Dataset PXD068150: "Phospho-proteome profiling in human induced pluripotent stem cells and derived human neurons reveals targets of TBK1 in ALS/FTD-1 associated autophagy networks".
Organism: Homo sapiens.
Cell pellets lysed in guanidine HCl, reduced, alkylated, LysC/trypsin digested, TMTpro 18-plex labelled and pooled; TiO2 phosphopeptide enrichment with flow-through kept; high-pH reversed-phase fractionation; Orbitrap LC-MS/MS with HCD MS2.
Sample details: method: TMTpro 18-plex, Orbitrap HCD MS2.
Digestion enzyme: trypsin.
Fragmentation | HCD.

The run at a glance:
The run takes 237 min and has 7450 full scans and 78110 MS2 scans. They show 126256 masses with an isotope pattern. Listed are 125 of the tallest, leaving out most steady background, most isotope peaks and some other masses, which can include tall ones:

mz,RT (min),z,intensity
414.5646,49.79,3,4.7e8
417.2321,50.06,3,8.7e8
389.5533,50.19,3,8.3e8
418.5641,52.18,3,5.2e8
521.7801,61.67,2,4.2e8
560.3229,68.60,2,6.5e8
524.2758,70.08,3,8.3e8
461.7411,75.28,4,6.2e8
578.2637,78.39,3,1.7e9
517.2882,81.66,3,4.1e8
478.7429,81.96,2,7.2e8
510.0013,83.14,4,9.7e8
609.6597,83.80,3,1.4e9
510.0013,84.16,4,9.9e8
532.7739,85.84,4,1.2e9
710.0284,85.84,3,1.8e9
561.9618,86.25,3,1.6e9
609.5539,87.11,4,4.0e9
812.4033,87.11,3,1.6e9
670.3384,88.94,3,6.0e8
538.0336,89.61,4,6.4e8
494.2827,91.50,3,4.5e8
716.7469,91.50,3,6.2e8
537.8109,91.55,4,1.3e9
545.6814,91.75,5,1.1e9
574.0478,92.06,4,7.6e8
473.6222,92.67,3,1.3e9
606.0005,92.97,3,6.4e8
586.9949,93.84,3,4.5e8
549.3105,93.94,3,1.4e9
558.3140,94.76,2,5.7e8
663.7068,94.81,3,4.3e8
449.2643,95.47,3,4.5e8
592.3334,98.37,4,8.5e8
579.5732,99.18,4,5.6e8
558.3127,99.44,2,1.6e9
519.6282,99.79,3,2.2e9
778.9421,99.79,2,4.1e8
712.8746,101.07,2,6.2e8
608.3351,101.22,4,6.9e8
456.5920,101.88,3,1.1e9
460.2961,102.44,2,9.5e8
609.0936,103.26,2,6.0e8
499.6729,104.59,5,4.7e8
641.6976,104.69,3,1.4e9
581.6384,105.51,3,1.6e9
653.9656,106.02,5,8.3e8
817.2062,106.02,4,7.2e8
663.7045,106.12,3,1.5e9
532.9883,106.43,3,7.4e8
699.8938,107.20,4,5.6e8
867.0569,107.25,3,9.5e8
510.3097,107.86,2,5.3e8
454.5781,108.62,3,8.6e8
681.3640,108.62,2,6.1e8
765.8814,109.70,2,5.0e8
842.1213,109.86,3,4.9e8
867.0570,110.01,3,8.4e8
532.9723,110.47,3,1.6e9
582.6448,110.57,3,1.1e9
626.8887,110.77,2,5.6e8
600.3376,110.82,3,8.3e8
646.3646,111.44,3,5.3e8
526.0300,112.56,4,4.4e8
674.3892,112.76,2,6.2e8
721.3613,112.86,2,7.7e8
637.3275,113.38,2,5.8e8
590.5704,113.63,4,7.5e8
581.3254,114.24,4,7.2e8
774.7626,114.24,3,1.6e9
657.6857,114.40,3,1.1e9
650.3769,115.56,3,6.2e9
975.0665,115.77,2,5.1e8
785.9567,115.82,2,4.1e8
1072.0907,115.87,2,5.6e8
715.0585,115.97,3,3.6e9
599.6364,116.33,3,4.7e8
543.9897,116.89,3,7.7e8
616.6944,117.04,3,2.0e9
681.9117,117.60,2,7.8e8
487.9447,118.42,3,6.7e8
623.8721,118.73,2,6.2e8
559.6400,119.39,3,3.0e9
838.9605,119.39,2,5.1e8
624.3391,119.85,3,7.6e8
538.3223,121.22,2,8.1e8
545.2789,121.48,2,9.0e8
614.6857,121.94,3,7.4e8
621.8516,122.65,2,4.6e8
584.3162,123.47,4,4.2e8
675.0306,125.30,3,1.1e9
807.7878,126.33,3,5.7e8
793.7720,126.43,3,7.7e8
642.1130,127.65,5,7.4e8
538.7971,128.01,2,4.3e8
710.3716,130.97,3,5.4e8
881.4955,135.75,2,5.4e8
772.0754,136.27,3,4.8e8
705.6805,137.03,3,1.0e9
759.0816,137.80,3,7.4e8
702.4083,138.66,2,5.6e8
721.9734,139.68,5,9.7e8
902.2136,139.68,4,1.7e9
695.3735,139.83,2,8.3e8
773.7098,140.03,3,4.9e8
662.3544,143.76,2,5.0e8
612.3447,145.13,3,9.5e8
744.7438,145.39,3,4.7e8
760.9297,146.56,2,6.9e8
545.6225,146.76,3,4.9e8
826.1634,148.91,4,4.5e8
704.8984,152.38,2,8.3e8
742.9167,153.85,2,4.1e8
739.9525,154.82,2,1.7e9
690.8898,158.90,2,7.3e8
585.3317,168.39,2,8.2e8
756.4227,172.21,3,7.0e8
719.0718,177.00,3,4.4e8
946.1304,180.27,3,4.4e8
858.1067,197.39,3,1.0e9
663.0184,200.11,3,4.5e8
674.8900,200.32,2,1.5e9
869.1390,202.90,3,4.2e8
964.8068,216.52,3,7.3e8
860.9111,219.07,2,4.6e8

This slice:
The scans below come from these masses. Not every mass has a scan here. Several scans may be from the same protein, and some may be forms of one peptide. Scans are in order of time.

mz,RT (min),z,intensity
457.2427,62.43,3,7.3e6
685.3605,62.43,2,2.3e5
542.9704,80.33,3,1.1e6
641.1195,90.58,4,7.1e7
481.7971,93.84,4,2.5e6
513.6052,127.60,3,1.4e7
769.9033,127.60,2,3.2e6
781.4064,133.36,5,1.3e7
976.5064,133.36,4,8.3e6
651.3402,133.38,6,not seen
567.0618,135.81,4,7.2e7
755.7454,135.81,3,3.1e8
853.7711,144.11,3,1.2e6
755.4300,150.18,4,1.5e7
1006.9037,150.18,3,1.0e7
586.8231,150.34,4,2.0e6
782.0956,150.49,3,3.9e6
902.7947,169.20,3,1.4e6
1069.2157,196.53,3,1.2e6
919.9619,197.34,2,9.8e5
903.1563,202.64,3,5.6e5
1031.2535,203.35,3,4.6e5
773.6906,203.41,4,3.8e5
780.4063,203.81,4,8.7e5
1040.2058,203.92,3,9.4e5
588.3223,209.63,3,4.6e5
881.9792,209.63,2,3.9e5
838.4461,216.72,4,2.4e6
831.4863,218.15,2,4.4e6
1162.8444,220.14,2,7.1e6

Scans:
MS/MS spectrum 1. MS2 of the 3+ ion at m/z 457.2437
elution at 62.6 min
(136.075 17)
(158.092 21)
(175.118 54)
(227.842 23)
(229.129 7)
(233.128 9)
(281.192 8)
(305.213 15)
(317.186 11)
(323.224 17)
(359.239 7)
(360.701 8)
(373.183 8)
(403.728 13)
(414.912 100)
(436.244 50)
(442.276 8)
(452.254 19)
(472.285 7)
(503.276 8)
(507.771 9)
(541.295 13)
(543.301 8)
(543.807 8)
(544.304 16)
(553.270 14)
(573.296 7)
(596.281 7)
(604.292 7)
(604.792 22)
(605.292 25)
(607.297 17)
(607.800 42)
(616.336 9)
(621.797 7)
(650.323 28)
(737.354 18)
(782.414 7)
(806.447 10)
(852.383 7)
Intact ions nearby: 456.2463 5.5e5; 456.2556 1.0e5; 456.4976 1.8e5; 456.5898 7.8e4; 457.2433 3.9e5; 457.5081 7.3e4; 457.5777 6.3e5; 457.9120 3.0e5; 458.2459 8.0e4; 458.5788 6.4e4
Proposed peptide: [TMTpro]-GRDSPYQSR (confident)
Assigned peaks: y1 at 175.118, y4 at 553.270, y5 at 650.323, y6 at 737.354, y7 at 852.383, b3++ at 317.186, b4++ at 360.701, y1-NH3 at 158.092, y3-NH3 at 373.183, b3-NH3 at 616.336, imm Y at 136.075, whole tag at 305.213

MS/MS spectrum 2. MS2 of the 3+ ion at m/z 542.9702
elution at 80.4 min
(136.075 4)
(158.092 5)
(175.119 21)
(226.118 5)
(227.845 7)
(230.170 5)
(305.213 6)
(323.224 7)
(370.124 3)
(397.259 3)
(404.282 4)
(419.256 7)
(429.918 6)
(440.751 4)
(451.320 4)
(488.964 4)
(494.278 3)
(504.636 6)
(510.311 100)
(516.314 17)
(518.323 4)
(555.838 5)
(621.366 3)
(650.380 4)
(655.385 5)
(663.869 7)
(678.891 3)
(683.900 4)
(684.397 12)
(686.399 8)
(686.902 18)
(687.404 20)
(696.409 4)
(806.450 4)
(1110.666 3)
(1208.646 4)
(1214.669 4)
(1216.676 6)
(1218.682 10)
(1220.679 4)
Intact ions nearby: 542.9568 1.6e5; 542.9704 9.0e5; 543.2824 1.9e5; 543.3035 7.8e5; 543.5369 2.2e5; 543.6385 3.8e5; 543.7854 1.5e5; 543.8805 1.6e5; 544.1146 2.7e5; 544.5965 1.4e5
Proposed peptide: [TMTpro]-NPSK[TMTpro]S[Phospho]HLR (tentative)
Assigned peaks: y1 at 175.119, y7 at 1208.646, b1 at 419.256, b2 at 516.314, b4++ at 518.323, y1-NH3 at 158.092, y4-H3PO4 at 494.278, y7-H3PO4 at 1110.666, y7-H3PO4++ at 555.838, b6-H3PO4++ at 621.366, prec-H3PO4+++ at 510.311, whole tag at 305.213

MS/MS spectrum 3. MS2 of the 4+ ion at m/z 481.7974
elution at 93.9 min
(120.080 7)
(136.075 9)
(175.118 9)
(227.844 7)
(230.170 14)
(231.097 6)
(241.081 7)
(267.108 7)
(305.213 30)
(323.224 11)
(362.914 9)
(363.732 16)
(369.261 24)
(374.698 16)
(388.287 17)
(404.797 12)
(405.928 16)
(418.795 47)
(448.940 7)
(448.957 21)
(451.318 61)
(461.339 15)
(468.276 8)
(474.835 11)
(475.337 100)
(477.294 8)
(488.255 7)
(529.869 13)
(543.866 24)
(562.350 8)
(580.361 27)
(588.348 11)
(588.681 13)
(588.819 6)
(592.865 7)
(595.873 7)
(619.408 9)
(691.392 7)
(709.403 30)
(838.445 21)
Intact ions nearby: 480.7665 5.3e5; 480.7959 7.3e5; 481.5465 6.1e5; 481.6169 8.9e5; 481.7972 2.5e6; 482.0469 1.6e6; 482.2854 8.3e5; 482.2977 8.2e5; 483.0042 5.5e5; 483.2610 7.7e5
Proposed peptide: [TMTpro]-K[TMTpro]VLHEEEK[TMTpro] (confident)
Assigned peaks: y1 at 451.318, y2 at 580.361, y3 at 709.403, y4 at 838.445, y5++ at 488.255, b1++ at 369.261, b2++ at 418.795, b3++ at 475.337, b4++ at 543.866, b4+++ at 362.914, b5+++ at 405.928, b6+++ at 448.940, y2-H2O at 562.350, y3-H2O at 691.392, prec-H2O++++ at 477.294, HE internal at 267.108, whole tag at 305.213

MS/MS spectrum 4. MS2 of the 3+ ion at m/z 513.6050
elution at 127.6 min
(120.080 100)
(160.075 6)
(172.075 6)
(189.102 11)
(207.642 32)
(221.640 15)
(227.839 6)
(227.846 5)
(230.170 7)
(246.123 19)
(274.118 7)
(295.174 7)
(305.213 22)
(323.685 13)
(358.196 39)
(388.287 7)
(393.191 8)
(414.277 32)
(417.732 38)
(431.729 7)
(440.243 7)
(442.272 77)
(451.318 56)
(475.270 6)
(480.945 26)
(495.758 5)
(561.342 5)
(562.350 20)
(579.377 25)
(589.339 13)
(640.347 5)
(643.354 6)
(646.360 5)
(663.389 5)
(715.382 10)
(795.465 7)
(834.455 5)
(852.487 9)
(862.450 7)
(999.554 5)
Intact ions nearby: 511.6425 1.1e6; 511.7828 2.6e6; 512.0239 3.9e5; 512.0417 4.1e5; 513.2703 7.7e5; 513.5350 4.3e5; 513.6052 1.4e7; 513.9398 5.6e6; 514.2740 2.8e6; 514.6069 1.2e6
Proposed peptide: [TMTpro]-HFGS[Phospho]FQK[TMTpro] (confident)
Assigned peaks: y1 at 451.318, y2 at 579.377, b1 at 442.272, b1++ at 221.640, b2 at 589.339, b2++ at 295.174, b3 at 646.360, b3++ at 323.685, y2-NH3 at 562.350, y4-H3PO4 at 795.465, y5-H3PO4 at 852.487, y6-H3PO4 at 999.554, b4-H3PO4 at 715.382, b4-H3PO4++ at 358.196, b5-H3PO4 at 862.450, b5-H3PO4++ at 431.729, b6-H3PO4++ at 495.758, a1 at 414.277, a2 at 561.342, prec-H3PO4+++ at 480.945, imm F at 120.080, whole tag at 305.213

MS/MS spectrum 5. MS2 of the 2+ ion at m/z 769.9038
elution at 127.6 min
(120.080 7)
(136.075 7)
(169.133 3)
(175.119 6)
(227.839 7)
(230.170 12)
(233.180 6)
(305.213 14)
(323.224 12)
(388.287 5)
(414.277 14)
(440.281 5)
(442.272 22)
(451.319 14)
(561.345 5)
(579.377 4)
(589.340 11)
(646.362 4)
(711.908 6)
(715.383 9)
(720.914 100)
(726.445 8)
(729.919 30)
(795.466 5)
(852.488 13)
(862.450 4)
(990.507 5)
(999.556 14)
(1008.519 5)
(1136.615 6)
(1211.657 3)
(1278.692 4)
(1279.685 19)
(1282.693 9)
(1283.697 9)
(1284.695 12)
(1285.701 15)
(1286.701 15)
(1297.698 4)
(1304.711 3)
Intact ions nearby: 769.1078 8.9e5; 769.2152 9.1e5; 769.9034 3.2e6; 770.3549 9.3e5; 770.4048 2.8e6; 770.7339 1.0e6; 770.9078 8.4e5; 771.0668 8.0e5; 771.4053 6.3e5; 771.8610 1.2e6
The same neutral mass as scan 4, at another charge and at about the same time. Recurring here: scan 4's b1, b2, b3, y1 and y2.
Proposed peptide: [TMTpro]-HFGS[Phospho]FQK[TMTpro] (confident)
Assigned peaks: y1 at 451.319, y2 at 579.377, y3 at 726.445, b1 at 442.272, b2 at 589.340, b3 at 646.362, y4-H3PO4 at 795.466, y5-H3PO4 at 852.488, y6-H3PO4 at 999.556, b4-H3PO4 at 715.383, b5-H3PO4 at 862.450, b6-H3PO4 at 990.507, a1 at 414.277, a2 at 561.345, prec-H3PO4++ at 720.914, imm F at 120.080, whole tag at 305.213

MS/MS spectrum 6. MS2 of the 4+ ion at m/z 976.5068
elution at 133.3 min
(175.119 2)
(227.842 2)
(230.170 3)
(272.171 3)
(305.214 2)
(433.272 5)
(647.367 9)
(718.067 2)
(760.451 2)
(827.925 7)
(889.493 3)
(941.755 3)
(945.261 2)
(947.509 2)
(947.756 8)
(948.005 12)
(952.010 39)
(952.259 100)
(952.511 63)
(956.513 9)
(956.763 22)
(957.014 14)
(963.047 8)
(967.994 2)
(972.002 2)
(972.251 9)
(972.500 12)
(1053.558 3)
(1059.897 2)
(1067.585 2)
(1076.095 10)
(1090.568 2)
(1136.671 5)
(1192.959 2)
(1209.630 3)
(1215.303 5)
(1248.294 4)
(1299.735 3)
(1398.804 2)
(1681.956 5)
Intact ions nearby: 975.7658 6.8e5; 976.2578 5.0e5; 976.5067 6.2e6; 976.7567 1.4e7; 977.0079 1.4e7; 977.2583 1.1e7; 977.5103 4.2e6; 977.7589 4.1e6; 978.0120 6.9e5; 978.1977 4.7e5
Proposed peptide: [TMTpro]-QVDLESNPQNRS[Phospho]PESRPSVVYPSTK[TMTpro]FPR (fairly confident)
Assigned peaks: y1 at 175.119, y2 at 272.171, y7 at 1136.671, y8 at 1299.735, y9 at 1398.804, y12 at 1681.956, y14++ at 963.047, y16++ at 1076.095, b1 at 433.272, b3 at 647.367, b4 at 760.451, b5 at 889.493, b7 at 1090.568, y16-NH3++ at 1067.585, b12-H3PO4++ at 827.925, prec-H3PO4++++ at 952.010, prec-H2O++++ at 972.002, prec-NH3++++ at 972.251, whole tag at 305.214, prec-H3PO4++++ isotope at 952.259, prec-H3PO4++++ 2nd isotope at 952.511, prec-NH3++++ isotope at 972.500

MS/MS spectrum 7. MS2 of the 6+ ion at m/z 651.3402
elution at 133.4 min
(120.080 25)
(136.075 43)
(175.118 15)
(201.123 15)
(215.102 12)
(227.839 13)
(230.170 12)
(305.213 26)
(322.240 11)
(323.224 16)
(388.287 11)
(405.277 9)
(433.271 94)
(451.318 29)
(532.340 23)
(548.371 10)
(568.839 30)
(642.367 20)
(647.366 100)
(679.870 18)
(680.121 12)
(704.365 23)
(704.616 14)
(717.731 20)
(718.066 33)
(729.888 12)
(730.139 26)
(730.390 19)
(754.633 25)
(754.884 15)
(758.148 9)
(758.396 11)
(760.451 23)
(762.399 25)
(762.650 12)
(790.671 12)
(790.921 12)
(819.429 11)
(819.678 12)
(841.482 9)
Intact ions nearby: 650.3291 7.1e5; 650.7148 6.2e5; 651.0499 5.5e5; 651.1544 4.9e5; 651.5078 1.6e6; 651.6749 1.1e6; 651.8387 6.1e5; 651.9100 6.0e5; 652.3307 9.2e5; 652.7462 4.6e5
Proposed peptide: [TMTpro]-QVDLES[Phospho]NPQNRSPESRPSVVYPSTK[TMTpro]FPR (tentative); alternatively [TMTpro]-QVDLESNPQNRS[Phospho]PESRPSVVYPSTK[TMTpro]FPR (tentative); alternatively [TMTpro]-QVDLESNPQNRSPES[Phospho]RPSVVYPSTK[TMTpro]FPR (doubtful)
Same sequence; the site is what is uncertain.
Assigned peaks for the first candidate: y1 at 175.118, y7++ at 568.839, y12++ at 841.482, y14+++ at 642.367, y16+++ at 717.731, b1 at 433.271, b2 at 532.340, b3 at 647.366, b4 at 760.451, a1 at 405.277, VD internal at 215.102, imm F at 120.080, imm Y at 136.075, whole tag at 305.213, y16+++ isotope at 718.066

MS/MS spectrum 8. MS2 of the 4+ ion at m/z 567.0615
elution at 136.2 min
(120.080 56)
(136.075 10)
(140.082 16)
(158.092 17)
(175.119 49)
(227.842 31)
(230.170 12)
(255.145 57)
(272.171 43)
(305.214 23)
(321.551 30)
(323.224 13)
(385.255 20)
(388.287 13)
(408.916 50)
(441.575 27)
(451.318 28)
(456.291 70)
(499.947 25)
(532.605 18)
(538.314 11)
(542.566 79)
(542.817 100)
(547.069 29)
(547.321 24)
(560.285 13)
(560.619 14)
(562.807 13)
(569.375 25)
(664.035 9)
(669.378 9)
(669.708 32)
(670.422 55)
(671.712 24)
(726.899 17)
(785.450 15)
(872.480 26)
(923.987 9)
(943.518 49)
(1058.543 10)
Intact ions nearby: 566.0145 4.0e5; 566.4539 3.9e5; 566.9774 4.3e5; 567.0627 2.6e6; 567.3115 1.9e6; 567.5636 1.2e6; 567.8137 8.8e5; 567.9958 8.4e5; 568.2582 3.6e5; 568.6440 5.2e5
Proposed peptide: [TMTpro]-RK[TMTpro]S[Phospho]FDASDTLALPR (confident)
Assigned peaks: y1 at 175.119, y2 at 272.171, y3 at 385.255, y4 at 456.291, y5 at 569.375, y6 at 670.422, y7 at 785.450, y8 at 872.480, y9 at 943.518, y10 at 1058.543, b5+++ at 441.575, b8+++ at 532.605, y1-NH3 at 158.092, y2-NH3 at 255.145, prec-H3PO4++++ at 542.566, prec-NH3++++ at 562.807, imm F at 120.080, whole tag at 305.214, prec-H3PO4++++ isotope at 542.817

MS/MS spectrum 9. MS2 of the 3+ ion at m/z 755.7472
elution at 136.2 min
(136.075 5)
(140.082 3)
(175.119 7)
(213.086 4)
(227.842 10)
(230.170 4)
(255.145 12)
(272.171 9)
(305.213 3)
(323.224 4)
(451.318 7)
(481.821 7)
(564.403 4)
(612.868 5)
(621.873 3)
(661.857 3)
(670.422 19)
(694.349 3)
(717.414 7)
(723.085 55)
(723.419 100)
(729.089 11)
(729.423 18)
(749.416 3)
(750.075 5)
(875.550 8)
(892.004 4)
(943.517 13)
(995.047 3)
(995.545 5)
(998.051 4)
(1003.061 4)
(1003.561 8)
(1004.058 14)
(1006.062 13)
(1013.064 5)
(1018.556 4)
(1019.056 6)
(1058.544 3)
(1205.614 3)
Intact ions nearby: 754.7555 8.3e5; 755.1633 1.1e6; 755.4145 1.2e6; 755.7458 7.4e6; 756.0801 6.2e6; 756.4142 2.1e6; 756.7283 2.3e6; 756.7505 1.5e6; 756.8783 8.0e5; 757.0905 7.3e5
The same neutral mass as scan 8, at another charge and at about the same time. Shared peaks include that scan's y1, y2, y6, y9 and y10.
Proposed peptide: [TMTpro]-RK[TMTpro]S[Phospho]FDASDTLALPR (confident)
Assigned peaks: y1 at 175.119, y2 at 272.171, y6 at 670.422, y9 at 943.517, y10 at 1058.544, y11 at 1205.614, b5++ at 661.857, y2-NH3 at 255.145, b3-H3PO4++ at 481.821, b5-H3PO4++ at 612.868, b8-H3PO4++ at 749.416, b11-H3PO4++ at 892.004, prec-H3PO4+++ at 723.085, prec-NH3+++ at 750.075, whole tag at 305.213, prec-H3PO4+++ isotope at 723.419

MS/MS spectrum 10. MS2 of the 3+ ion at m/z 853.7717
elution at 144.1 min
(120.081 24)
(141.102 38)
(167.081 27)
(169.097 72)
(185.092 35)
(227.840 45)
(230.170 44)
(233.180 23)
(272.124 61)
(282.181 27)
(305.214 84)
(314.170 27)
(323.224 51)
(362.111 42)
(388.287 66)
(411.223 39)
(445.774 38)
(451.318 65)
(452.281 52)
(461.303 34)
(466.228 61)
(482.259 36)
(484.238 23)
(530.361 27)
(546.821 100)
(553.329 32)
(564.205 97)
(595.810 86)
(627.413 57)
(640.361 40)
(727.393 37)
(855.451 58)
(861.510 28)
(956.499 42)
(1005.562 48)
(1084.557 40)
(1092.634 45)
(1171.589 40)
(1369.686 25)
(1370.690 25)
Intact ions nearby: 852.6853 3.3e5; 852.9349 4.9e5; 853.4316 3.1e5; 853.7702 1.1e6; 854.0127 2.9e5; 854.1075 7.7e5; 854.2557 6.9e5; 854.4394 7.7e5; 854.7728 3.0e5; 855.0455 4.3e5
Proposed peptide: [TMTpro]-FTSSQTQSPTPPK[TMTpro]PPSPS[Phospho] (leaning); alternatively [TMTpro]-FTSSQTQSPTPPK[TMTpro]PPS[Phospho]PS (doubtful)
Same sequence; the site is what is uncertain.
Assigned peaks for the first candidate: y5 at 564.205, y8++ at 595.810, b1 at 452.281, b2 at 553.329, b3 at 640.361, b4 at 727.393, b5 at 855.451, b6 at 956.499, b7 at 1084.557, b8 at 1171.589, b10 at 1369.686, y2-H3PO4 at 185.092, y3-H3PO4 at 272.124, y5-H3PO4 at 466.228, y8-H3PO4 at 1092.634, y8-H3PO4++ at 546.821, y10-H2O at 1370.690, PK[TMTpro] internal at 530.361, PPK[TMTpro] internal at 627.413, imm F at 120.081, whole tag at 305.214

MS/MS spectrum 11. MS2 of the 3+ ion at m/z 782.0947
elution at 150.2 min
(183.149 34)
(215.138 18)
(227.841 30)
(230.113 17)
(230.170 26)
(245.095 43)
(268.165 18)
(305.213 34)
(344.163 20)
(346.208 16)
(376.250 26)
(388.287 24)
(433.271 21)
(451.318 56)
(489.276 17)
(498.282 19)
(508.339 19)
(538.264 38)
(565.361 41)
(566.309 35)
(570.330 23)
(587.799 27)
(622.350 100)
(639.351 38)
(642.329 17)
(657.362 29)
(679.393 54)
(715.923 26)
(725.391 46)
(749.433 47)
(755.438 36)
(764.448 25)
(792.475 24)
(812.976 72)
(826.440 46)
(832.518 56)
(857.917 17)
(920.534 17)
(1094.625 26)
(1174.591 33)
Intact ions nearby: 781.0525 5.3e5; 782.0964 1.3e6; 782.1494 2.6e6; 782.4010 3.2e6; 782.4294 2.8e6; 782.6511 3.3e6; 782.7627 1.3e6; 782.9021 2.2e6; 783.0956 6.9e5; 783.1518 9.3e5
Proposed peptide: [TMTpro]-AYT[Phospho]PPPPLGPHPNLGK[TMTpro] (fairly confident)
Assigned peaks: y1 at 451.318, y2 at 508.339, y5 at 832.518, y11++ at 715.923, y12++ at 764.448, y13++ at 812.976, b1 at 376.250, b3-H3PO4 at 622.350, prec-H3PO4+++ at 749.433, PLG internal at 268.165, whole tag at 305.213

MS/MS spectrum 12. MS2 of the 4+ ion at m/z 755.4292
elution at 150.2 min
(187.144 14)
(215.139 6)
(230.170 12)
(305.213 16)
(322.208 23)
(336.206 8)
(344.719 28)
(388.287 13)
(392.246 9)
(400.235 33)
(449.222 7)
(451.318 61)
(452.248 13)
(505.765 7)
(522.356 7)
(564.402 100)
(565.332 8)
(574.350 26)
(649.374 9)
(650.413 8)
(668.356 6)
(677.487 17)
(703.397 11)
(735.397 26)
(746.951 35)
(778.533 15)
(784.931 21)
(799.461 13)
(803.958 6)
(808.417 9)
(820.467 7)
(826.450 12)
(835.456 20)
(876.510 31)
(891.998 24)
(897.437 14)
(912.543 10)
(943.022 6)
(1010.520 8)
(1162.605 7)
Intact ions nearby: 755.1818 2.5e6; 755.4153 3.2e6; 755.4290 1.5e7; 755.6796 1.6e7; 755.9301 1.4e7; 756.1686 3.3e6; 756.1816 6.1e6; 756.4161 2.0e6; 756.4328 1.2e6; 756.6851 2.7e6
Proposed peptide: [TMTpro]-M[Oxidation]IQDGK[TMTpro]GDVTITNDGATILK[TMTpro] (confident)
Assigned peaks: y1 at 451.318, y2 at 564.402, y3 at 677.487, y4 at 778.533, b1 at 452.248, b2 at 565.332, b4 at 808.417, b6++ at 649.374, b8++ at 735.397, b9++ at 784.931, b10++ at 835.456, b11++ at 891.998, b10-H2O++ at 826.450, b17-H2O++ at 1162.605, TI-CO internal at 187.144, TI internal at 215.139, whole tag at 305.213

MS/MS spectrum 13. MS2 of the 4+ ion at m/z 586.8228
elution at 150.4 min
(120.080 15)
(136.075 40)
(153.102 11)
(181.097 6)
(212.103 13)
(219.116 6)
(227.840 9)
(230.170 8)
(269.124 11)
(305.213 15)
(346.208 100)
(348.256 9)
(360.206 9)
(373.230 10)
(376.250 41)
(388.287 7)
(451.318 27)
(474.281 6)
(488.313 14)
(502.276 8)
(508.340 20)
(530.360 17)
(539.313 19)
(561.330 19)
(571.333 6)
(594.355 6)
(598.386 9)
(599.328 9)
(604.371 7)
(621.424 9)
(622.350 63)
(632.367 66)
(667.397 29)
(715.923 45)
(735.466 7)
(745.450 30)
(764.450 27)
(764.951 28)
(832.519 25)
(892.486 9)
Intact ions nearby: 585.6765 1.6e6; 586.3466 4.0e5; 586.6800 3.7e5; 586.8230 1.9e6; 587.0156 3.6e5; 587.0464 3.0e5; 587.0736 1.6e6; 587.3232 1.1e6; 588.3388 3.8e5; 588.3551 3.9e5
The same neutral mass as scan 11, in a different charge state and at about the same time. Shared peaks include that scan's b1, y1, y2, y5, y11++ and y12++.
Proposed peptide: [TMTpro]-AYT[Phospho]PPPPLGPHPNLGK[TMTpro] (confident)
Assigned peaks: y1 at 451.318, y2 at 508.340, y3 at 621.424, y4 at 735.466, y5 at 832.519, y10++ at 667.397, y11++ at 715.923, y12++ at 764.450, b1 at 376.250, b2 at 539.313, b3-H3PO4 at 622.350, a1 at 348.256, PN internal at 212.103, PLGPH internal at 502.276, PPLGPH internal at 599.328, imm Y at 136.075, whole tag at 305.213, y12++ isotope at 764.951

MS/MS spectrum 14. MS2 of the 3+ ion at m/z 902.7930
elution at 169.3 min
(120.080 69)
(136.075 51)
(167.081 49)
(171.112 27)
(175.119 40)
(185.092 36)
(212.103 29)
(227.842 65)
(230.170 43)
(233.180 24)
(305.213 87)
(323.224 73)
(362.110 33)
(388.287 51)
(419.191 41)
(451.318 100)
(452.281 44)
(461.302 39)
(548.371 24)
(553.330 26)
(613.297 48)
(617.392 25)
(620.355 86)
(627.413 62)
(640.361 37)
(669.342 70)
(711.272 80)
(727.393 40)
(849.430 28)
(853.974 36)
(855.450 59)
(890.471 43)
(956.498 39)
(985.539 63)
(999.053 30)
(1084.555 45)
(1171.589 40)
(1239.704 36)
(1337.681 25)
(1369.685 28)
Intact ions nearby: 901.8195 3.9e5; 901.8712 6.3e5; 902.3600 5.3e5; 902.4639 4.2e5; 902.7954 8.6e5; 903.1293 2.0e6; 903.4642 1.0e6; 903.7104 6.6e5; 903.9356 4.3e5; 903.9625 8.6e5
Proposed peptide: [TMTpro]-FTSSQTQSPTPPK[TMTpro]PPS[Phospho]PSF (fairly confident); alternatively [TMTpro]-FTSSQTQSPTPPK[TMTpro]PPSPS[Phospho]F (doubtful)
Same sequence; the site is what is uncertain.
Assigned peaks for the first candidate: y6 at 711.272, y9 at 1337.681, y9++ at 669.342, b1 at 452.281, b2 at 553.330, b3 at 640.361, b4 at 727.393, b5 at 855.450, b6 at 956.498, b7 at 1084.555, b8 at 1171.589, b10 at 1369.685, y4-H3PO4 at 419.191, y6-H3PO4 at 613.297, y9-H3PO4 at 1239.704, y9-H3PO4++ at 620.355, SP-H2O internal at 167.081, SP internal at 185.092, PPS[Phospho] internal at 362.110, PPK[TMTpro] internal at 627.413, imm F at 120.080, whole tag at 305.213

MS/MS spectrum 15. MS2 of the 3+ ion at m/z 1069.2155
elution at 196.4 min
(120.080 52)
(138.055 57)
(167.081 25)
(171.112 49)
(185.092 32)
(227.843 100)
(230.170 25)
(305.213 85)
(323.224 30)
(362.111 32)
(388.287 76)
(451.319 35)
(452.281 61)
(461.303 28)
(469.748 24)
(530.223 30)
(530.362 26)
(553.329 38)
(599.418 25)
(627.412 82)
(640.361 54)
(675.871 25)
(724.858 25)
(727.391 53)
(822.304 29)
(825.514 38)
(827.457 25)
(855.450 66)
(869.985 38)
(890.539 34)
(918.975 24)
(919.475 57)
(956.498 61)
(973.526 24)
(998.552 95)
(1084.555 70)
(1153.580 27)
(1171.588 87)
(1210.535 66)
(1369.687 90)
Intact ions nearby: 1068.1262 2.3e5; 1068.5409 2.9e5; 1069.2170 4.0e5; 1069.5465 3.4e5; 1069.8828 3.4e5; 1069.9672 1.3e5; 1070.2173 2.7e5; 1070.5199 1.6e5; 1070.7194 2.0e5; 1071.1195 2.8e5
Against scan 14, this peptide measures about 499.27 Da heavier. The peaks in common include scan 14's b2, b3, b4, b5, b6, b7, b8 and b10. Moved by the same mass, divided by the ion's charge: that scan's y6 to 1210.535 (y11 here), y9++ to 918.975 (y14++ here).
Proposed peptide: [TMTpro]-FTSSQTQSPTPPK[TMTpro]PPS[Phospho]PSFELGLS (leaning); alternatively [TMTpro]-FTSSQTQSPTPPK[TMTpro]PPSPS[Phospho]FELGLS (doubtful)
Same sequence; the site is what is uncertain.
Assigned peaks for the first candidate: y11 at 1210.535, y14++ at 918.975, b1 at 452.281, b2 at 553.329, b3 at 640.361, b4 at 727.391, b5 at 855.450, b6 at 956.498, b7 at 1084.555, b8 at 1171.588, b10 at 1369.687, b13++ at 998.552, y14-H3PO4++ at 869.985, b8-H2O at 1153.580, a5 at 827.457, SP-H2O internal at 167.081, LG internal at 171.112, SP internal at 185.092, PPS[Phospho] internal at 362.111, PK[TMTpro] internal at 530.362, PPK[TMTpro] internal at 627.412, PTPPK[TMTpro] internal at 825.514, imm F at 120.080, whole tag at 305.213

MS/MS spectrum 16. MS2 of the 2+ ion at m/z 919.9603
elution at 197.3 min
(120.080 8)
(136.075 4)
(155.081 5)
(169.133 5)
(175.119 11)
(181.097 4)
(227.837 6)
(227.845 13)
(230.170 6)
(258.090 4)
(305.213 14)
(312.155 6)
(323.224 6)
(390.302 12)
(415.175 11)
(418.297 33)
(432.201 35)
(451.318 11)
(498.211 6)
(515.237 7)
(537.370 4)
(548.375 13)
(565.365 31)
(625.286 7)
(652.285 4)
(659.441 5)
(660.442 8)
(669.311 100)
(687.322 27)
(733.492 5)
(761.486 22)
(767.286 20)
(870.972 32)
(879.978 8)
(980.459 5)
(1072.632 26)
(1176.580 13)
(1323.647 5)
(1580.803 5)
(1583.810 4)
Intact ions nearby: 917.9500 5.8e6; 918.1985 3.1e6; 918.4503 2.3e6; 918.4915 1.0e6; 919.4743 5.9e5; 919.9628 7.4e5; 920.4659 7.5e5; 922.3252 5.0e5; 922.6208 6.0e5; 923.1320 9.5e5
Proposed peptide: [TMTpro]-LFPVPVDPGT[Phospho]PC[Carbamidomethyl]R (confident)
Assigned peaks: y1 at 175.119, y3 at 432.201, y6 at 767.286, b1 at 418.297, b2 at 565.365, b4 at 761.486, b7 at 1072.632, y3-NH3 at 415.175, y4-H3PO4 at 515.237, y6-H3PO4 at 669.311, y9-H3PO4 at 980.459, y11-H3PO4 at 1176.580, y12-H3PO4 at 1323.647, a1 at 390.302, a2 at 537.370, a4 at 733.492, prec-H3PO4++ at 870.972, PG internal at 155.081, PC[Carbamidomethyl] internal at 258.090, PVD internal at 312.155, imm F at 120.080, whole tag at 305.213

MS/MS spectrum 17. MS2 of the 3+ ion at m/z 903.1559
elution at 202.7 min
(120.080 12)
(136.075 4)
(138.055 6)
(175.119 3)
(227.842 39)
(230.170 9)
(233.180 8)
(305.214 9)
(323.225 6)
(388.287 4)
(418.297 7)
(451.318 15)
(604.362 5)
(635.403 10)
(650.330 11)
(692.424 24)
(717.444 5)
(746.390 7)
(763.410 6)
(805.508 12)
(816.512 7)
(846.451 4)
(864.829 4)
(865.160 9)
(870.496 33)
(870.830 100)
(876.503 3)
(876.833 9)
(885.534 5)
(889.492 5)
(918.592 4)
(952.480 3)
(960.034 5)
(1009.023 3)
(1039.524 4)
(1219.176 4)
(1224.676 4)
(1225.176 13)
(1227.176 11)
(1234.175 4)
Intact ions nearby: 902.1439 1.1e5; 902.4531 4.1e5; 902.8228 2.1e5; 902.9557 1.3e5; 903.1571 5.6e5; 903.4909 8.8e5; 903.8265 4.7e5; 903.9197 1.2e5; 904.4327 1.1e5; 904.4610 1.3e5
Proposed peptide: [TMTpro]-TEDLFENRLS[Phospho]SLIIGPSK[TMTpro] (fairly confident); alternatively [TMTpro]-TEDLFENRLSS[Phospho]LIIGPSK[TMTpro] (doubtful)
Same sequence; the site is what is uncertain.
Assigned peaks for the first candidate: y1 at 451.318, y3 at 635.403, y4 at 692.424, y5 at 805.508, y6 at 918.592, b3 at 650.330, b4 at 763.410, b6 at 1039.524, b10-H3PO4++ at 746.390, b12-H3PO4++ at 846.451, prec-H3PO4+++ at 870.496, imm F at 120.080, whole tag at 305.214

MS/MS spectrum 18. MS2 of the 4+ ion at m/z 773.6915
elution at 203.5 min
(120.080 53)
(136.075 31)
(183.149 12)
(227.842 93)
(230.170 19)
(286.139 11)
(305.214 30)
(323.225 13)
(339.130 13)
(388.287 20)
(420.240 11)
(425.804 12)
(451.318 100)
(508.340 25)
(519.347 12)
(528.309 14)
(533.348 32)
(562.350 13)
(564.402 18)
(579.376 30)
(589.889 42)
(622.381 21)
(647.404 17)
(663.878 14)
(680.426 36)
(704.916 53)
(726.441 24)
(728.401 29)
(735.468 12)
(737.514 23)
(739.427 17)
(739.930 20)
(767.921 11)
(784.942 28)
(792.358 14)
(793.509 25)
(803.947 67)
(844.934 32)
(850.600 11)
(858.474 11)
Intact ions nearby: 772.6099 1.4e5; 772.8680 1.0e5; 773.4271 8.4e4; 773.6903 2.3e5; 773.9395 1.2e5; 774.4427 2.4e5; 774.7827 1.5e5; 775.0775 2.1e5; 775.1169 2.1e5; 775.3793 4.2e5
Proposed peptide: [TMTpro]-K[TMTpro]LGGTIDDC[Trioxidation]ELVEGLVLTQK[TMTpro] (fairly confident)
Assigned peaks: y1 at 451.318, y2 at 579.376, y3 at 680.426, y4 at 793.509, b1 at 737.514, b2 at 850.600, b2++ at 425.804, b5++ at 533.348, b6++ at 589.889, b7++ at 647.404, b8++ at 704.916, b10++ at 844.934, y2-NH3 at 562.350, VEG internal at 286.139, whole tag at 305.214

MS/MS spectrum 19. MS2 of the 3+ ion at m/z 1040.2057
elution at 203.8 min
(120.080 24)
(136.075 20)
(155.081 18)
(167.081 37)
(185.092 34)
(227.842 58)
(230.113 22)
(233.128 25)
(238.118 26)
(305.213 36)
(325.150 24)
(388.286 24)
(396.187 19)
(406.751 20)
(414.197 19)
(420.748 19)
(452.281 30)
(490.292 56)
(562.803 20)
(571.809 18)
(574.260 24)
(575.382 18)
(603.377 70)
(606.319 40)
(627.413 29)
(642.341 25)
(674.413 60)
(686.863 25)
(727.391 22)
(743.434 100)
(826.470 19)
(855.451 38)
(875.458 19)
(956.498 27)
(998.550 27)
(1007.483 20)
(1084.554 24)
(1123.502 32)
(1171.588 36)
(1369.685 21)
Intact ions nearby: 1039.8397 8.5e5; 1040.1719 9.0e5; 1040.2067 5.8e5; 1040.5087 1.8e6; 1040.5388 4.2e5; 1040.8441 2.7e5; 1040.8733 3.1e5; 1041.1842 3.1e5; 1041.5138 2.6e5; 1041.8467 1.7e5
Relative to scan 14, this peptide measures about 412.24 Da heavier. Shared peaks include scan 14's b1, b4, b5, b6, b7, b8 and b10. Moved by the same mass, divided by the ion's charge: that scan's y6 to 1123.502 (y10 here), y9++ to 875.458 (y13++ here).
Proposed peptide: [TMTpro]-FTSSQTQSPTPPK[TMTpro]PPS[Phospho]PSFELGL (leaning); alternatively [TMTpro]-FTSSQTQSPTPPK[TMTpro]PPSPS[Phospho]FELGL (doubtful)
Same sequence; the site is what is uncertain.
Assigned peaks for the first candidate: y10 at 1123.502, y13++ at 875.458, b1 at 452.281, b4 at 727.391, b5 at 855.451, b6 at 956.498, b7 at 1084.554, b8 at 1171.588, b10 at 1369.685, b13++ at 998.550, y13-H3PO4++ at 826.470, TQSP internal at 414.197, PPK[TMTpro] internal at 627.413, imm F at 120.080, whole tag at 305.213

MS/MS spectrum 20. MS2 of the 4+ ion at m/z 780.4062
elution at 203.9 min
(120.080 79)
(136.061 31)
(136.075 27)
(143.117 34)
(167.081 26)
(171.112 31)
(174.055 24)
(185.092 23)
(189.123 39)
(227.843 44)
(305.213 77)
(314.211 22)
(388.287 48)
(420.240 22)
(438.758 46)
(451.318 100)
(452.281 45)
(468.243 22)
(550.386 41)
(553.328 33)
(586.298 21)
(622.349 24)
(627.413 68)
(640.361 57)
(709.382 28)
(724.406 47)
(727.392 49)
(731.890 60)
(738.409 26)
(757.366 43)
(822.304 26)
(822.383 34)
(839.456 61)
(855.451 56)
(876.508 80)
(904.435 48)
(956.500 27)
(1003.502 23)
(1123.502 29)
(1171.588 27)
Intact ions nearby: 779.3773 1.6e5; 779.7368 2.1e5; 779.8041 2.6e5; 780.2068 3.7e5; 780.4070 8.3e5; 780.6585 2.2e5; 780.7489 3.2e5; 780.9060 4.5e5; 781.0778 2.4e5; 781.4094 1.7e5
Against scan 14, the neutral mass is about 412.24 Da heavier. Recurring here: that scan's b1, b2, b3, b4, b5, b6 and b8. Moved by the same mass: scan 14's y6 to 1123.502 (y10 here).
Proposed peptide: [TMTpro]-FTSSQTQSPTPPK[TMTpro]PPS[Phospho]PSFELGL (tentative); alternatively [TMTpro]-FTSSQTQSPTPPK[TMTpro]PPSPS[Phospho]FELGL (doubtful); alternatively [TMTpro]-FTSSQTQSPT[Phospho]PPK[TMTpro]PPSPSFELGL (doubtful)
Same sequence; the site is what is uncertain.
Assigned peaks for the first candidate: y2 at 189.123, y10 at 1123.502, b1 at 452.281, b2 at 553.328, b3 at 640.361, b4 at 727.392, b5 at 855.451, b6 at 956.500, b8 at 1171.588, y2-H2O at 171.112, b3-H2O at 622.349, b4-H2O at 709.382, PPK[TMTpro] internal at 627.413, imm F at 120.080, whole tag at 305.213

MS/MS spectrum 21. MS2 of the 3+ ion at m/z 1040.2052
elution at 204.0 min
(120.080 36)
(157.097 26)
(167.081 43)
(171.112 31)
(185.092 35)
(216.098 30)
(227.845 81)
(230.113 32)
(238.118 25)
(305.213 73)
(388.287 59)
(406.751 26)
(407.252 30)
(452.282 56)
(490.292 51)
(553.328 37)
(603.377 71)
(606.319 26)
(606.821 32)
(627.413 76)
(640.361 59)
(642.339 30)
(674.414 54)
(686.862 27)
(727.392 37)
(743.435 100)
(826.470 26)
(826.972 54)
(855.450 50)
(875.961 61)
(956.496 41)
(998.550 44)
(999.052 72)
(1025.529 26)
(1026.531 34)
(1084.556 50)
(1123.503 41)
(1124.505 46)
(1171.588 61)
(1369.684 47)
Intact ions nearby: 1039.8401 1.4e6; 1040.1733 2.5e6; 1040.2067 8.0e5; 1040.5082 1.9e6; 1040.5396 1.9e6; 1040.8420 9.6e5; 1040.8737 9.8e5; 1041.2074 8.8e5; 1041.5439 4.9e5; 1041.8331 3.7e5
Relative to scan 14, this peptide measures about 412.24 Da heavier. The peaks in common include scan 14's b2, b3, b4, b5, b6, b7, b8 and b10. Moved by the same mass: scan 14's y6 to 1123.503 (y10 here).
Proposed peptide: [TMTpro]-FTSSQTQSPTPPK[TMTpro]PPS[Phospho]PSFELGL (leaning); alternatively [TMTpro]-FTSSQTQSPTPPK[TMTpro]PPSPS[Phospho]FELGL (doubtful)
Same sequence; the site is what is uncertain.
Assigned peaks for the first candidate: y10 at 1123.503, b1 at 452.282, b2 at 553.328, b3 at 640.361, b4 at 727.392, b5 at 855.450, b6 at 956.496, b7 at 1084.556, b8 at 1171.588, b10 at 1369.684, b13++ at 998.550, y2-H2O at 171.112, y10-H3PO4 at 1025.529, y13-H3PO4++ at 826.470, PPK[TMTpro] internal at 627.413, imm F at 120.080, whole tag at 305.213, b13++ isotope at 999.052, y10 isotope at 1124.505

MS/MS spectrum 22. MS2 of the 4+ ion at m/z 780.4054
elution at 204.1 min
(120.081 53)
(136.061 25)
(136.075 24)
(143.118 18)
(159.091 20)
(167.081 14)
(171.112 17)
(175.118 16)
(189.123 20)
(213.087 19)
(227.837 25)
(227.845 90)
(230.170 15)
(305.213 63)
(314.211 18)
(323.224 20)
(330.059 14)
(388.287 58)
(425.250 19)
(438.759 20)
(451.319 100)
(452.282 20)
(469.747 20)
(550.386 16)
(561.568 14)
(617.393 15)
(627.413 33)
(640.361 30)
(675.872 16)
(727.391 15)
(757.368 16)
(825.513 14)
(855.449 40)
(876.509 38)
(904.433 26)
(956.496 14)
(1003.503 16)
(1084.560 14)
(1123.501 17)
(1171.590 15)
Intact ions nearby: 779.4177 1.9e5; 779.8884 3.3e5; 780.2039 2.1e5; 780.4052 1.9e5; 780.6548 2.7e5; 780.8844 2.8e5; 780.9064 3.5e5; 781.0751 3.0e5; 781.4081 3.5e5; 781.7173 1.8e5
Against scan 14, this peptide measures about 412.24 Da heavier. The peaks in common include scan 14's b1, b3, b4, b5, b6, b7 and b8. Shifted by that mass: that scan's y6 to 1123.501 (y10 here).
Proposed peptide: [TMTpro]-FTSSQTQSPTPPK[TMTpro]PPS[Phospho]PSFELGL (leaning); alternatively [TMTpro]-FTSSQTQSPTPPK[TMTpro]PPSPS[Phospho]FELGL (doubtful); alternatively [TMTpro]-FTSSQTQSPT[Phospho]PPK[TMTpro]PPSPSFELGL (doubtful)
Same sequence; the site is what is uncertain.
Assigned peaks for the first candidate: y2 at 189.123, y10 at 1123.501, b1 at 452.282, b3 at 640.361, b4 at 727.391, b5 at 855.449, b6 at 956.496, b7 at 1084.560, b8 at 1171.590, y2-H2O at 171.112, PPK[TMTpro] internal at 627.413, PTPPK[TMTpro] internal at 825.513, imm F at 120.081, whole tag at 305.213

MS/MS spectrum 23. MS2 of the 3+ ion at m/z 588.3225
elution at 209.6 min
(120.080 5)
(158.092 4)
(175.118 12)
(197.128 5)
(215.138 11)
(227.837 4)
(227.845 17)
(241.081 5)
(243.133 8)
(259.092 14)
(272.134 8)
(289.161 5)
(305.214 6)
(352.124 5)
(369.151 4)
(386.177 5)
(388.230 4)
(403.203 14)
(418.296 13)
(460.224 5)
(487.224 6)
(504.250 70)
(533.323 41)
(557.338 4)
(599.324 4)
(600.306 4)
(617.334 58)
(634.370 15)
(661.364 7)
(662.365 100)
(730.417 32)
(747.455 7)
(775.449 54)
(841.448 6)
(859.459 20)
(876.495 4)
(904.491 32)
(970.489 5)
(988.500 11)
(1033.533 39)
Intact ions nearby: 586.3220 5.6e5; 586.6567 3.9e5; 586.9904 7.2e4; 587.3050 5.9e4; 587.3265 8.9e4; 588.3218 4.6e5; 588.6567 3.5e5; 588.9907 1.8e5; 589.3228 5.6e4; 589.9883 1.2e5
Proposed peptide: [TMTpro]-LDELEELLTNNR (confident)
Assigned peaks: y1 at 175.118, y2 at 289.161, y3 at 403.203, y4 at 504.250, y5 at 617.334, y6 at 730.417, y7 at 859.459, y8 at 988.500, b1 at 418.296, b2 at 533.323, b3 at 662.365, b4 at 775.449, b5 at 904.491, b6 at 1033.533, y1-NH3 at 158.092, y2-NH3 at 272.134, y3-NH3 at 386.177, y4-NH3 at 487.224, y5-H2O at 599.324, y5-NH3 at 600.306, y7-H2O at 841.448, y8-H2O at 970.489, a3 at 634.370, a4 at 747.455, a5 at 876.495, LT-H2O internal at 197.128, LT internal at 215.138, EE-H2O internal at 241.081, EL internal at 243.133, EE internal at 259.092, whole tag at 305.214

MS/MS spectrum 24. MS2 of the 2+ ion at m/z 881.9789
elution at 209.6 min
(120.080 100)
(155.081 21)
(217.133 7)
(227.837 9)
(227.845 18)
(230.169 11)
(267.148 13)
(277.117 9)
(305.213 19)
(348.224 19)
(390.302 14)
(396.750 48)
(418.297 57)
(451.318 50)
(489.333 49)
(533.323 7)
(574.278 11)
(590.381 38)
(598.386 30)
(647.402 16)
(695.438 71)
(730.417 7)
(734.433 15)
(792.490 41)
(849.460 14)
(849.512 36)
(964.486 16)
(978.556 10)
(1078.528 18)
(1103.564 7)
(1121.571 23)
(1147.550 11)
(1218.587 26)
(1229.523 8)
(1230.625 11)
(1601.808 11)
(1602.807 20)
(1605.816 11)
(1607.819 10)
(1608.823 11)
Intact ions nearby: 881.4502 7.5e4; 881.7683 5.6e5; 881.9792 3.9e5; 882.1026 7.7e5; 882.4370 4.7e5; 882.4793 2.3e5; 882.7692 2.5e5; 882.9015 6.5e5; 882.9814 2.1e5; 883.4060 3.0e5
Same neutral mass as scan 23, at another charge and at about the same time. Shared peaks include that scan's b1, b2 and y6.
Proposed peptide: [TMTpro]-LDELEELLTNNR (fairly confident)
Assigned peaks: y6 at 730.417, y10 at 1230.625, b1 at 418.297, b2 at 533.323, a1 at 390.302, whole tag at 305.213

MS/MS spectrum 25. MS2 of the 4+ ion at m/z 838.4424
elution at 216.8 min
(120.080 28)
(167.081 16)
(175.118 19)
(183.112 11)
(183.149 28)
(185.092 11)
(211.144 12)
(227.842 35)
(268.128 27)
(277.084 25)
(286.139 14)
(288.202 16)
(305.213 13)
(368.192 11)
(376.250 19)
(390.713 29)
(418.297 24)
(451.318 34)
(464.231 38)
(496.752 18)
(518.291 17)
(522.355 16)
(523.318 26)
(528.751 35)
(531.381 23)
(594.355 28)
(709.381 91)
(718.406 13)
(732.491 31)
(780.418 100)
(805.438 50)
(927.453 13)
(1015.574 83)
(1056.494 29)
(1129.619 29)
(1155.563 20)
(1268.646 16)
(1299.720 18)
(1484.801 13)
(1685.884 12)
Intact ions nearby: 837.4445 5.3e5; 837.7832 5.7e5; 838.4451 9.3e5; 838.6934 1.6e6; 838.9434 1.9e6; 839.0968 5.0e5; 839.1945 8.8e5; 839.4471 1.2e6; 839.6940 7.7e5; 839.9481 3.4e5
Proposed peptide: [TMTpro]-AFADAM[Oxidation]EVIPSTLAENAGLNPISTVTELR (confident)
Assigned peaks: y1 at 175.118, y2 at 288.202, y4 at 518.291, y6 at 718.406, y7 at 805.438, y9 at 1015.574, y10 at 1129.619, y12 at 1299.720, y14 at 1484.801, b1 at 376.250, b2 at 523.318, b3 at 594.355, b4 at 709.381, b5 at 780.418, b6 at 927.453, b7 at 1056.494, b8 at 1155.563, b9 at 1268.646, PS-H2O internal at 167.081, IP-CO internal at 183.149, PS internal at 185.092, IP internal at 211.144, PST-H2O internal at 268.128, M[Oxidation]E internal at 277.084, PST internal at 286.139, imm F at 120.080, whole tag at 305.213

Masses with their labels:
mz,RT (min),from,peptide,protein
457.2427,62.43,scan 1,[TMTpro]-GRDSPYQSR,SRSF9
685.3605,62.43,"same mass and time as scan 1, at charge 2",[TMTpro]-GRDSPYQSR,SRSF9
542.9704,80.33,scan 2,[TMTpro]-NPSK[TMTpro]S[Phospho]HLR (uncertain),"LARP4B, if the peptide is right"
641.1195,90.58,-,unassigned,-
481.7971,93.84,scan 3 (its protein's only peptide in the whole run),[TMTpro]-K[TMTpro]VLHEEEK[TMTpro],GPS2 (rests on one peptide)
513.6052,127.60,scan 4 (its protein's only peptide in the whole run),[TMTpro]-HFGS[Phospho]FQK[TMTpro],SCARF1 (rests on one peptide)
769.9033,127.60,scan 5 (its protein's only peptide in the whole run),[TMTpro]-HFGS[Phospho]FQK[TMTpro],SCARF1 (rests on one peptide)
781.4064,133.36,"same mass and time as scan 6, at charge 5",[TMTpro]-QVDLESNPQNRS[Phospho]PESRPSVVYPSTK[TMTpro]FPR,HELZ
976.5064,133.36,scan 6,[TMTpro]-QVDLESNPQNRS[Phospho]PESRPSVVYPSTK[TMTpro]FPR,HELZ
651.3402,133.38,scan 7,[TMTpro]-QVDLES[Phospho]NPQNRSPESRPSVVYPSTK[TMTpro]FPR (site uncertain),HELZ
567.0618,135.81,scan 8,[TMTpro]-RK[TMTpro]S[Phospho]FDASDTLALPR,MIIP
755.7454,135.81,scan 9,[TMTpro]-RK[TMTpro]S[Phospho]FDASDTLALPR,MIIP
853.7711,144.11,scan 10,[TMTpro]-FTSSQTQSPTPPK[TMTpro]PPSPS[Phospho] (site uncertain),LARP4B
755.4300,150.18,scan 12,[TMTpro]-M[Oxidation]IQDGK[TMTpro]GDVTITNDGATILK[TMTpro],CCT4
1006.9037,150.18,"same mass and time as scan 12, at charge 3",[TMTpro]-M[Oxidation]IQDGK[TMTpro]GDVTITNDGATILK[TMTpro],CCT4
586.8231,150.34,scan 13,[TMTpro]-AYT[Phospho]PPPPLGPHPNLGK[TMTpro],HELZ
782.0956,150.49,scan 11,[TMTpro]-AYT[Phospho]PPPPLGPHPNLGK[TMTpro],HELZ
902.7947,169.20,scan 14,[TMTpro]-FTSSQTQSPTPPK[TMTpro]PPS[Phospho]PSF (site uncertain),LARP4B
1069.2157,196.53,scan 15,[TMTpro]-FTSSQTQSPTPPK[TMTpro]PPS[Phospho]PSFELGLS (site uncertain),LARP4B
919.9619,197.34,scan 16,[TMTpro]-LFPVPVDPGT[Phospho]PC[Carbamidomethyl]R,MIIP
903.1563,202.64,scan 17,[TMTpro]-TEDLFENRLS[Phospho]SLIIGPSK[TMTpro] (site uncertain),LARP4B
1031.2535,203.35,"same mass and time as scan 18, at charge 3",[TMTpro]-K[TMTpro]LGGTIDDC[Trioxidation]ELVEGLVLTQK[TMTpro],CCT4
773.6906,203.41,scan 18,[TMTpro]-K[TMTpro]LGGTIDDC[Trioxidation]ELVEGLVLTQK[TMTpro],CCT4
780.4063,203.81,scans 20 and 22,[TMTpro]-FTSSQTQSPTPPK[TMTpro]PPS[Phospho]PSFELGL (site uncertain),LARP4B
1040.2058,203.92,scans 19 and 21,[TMTpro]-FTSSQTQSPTPPK[TMTpro]PPS[Phospho]PSFELGL (site uncertain),LARP4B
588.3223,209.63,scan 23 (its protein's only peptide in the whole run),[TMTpro]-LDELEELLTNNR,NDUFS2 (rests on one peptide)
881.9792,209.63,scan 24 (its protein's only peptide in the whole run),[TMTpro]-LDELEELLTNNR,NDUFS2 (rests on one peptide)
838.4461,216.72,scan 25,[TMTpro]-AFADAM[Oxidation]EVIPSTLAENAGLNPISTVTELR,CCT4
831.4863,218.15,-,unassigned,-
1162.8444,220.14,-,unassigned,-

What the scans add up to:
- Scans 6, 7, 11 and 13: 2 peptides of Probable helicase with zinc finger domain (HELZ, P42694). These scans cover residues 1161-1176 and 1306-1333 of its 1942 residues.
- Scans 8, 9 and 16: 2 peptides of Migration and invasion-inhibitory protein (MIIP, Q5JXC2). These scans cover residues 249-261 and 301-314 of its 388 residues.
- Scans 10, 14, 15, 17, 19, 20, 21 and 22: 5 peptides of La-related protein 4B (LARP4B, Q92615). These scans cover residues 509-532 and 546-563 of its 738 residues. Scan 2 may belong here too.
- Scans 12, 18 and 25: 3 peptides of T-complex protein 1 subunit delta (CCT4, P50991). These scans cover residues 60-79, 213-232 and 453-481 of its 539 residues.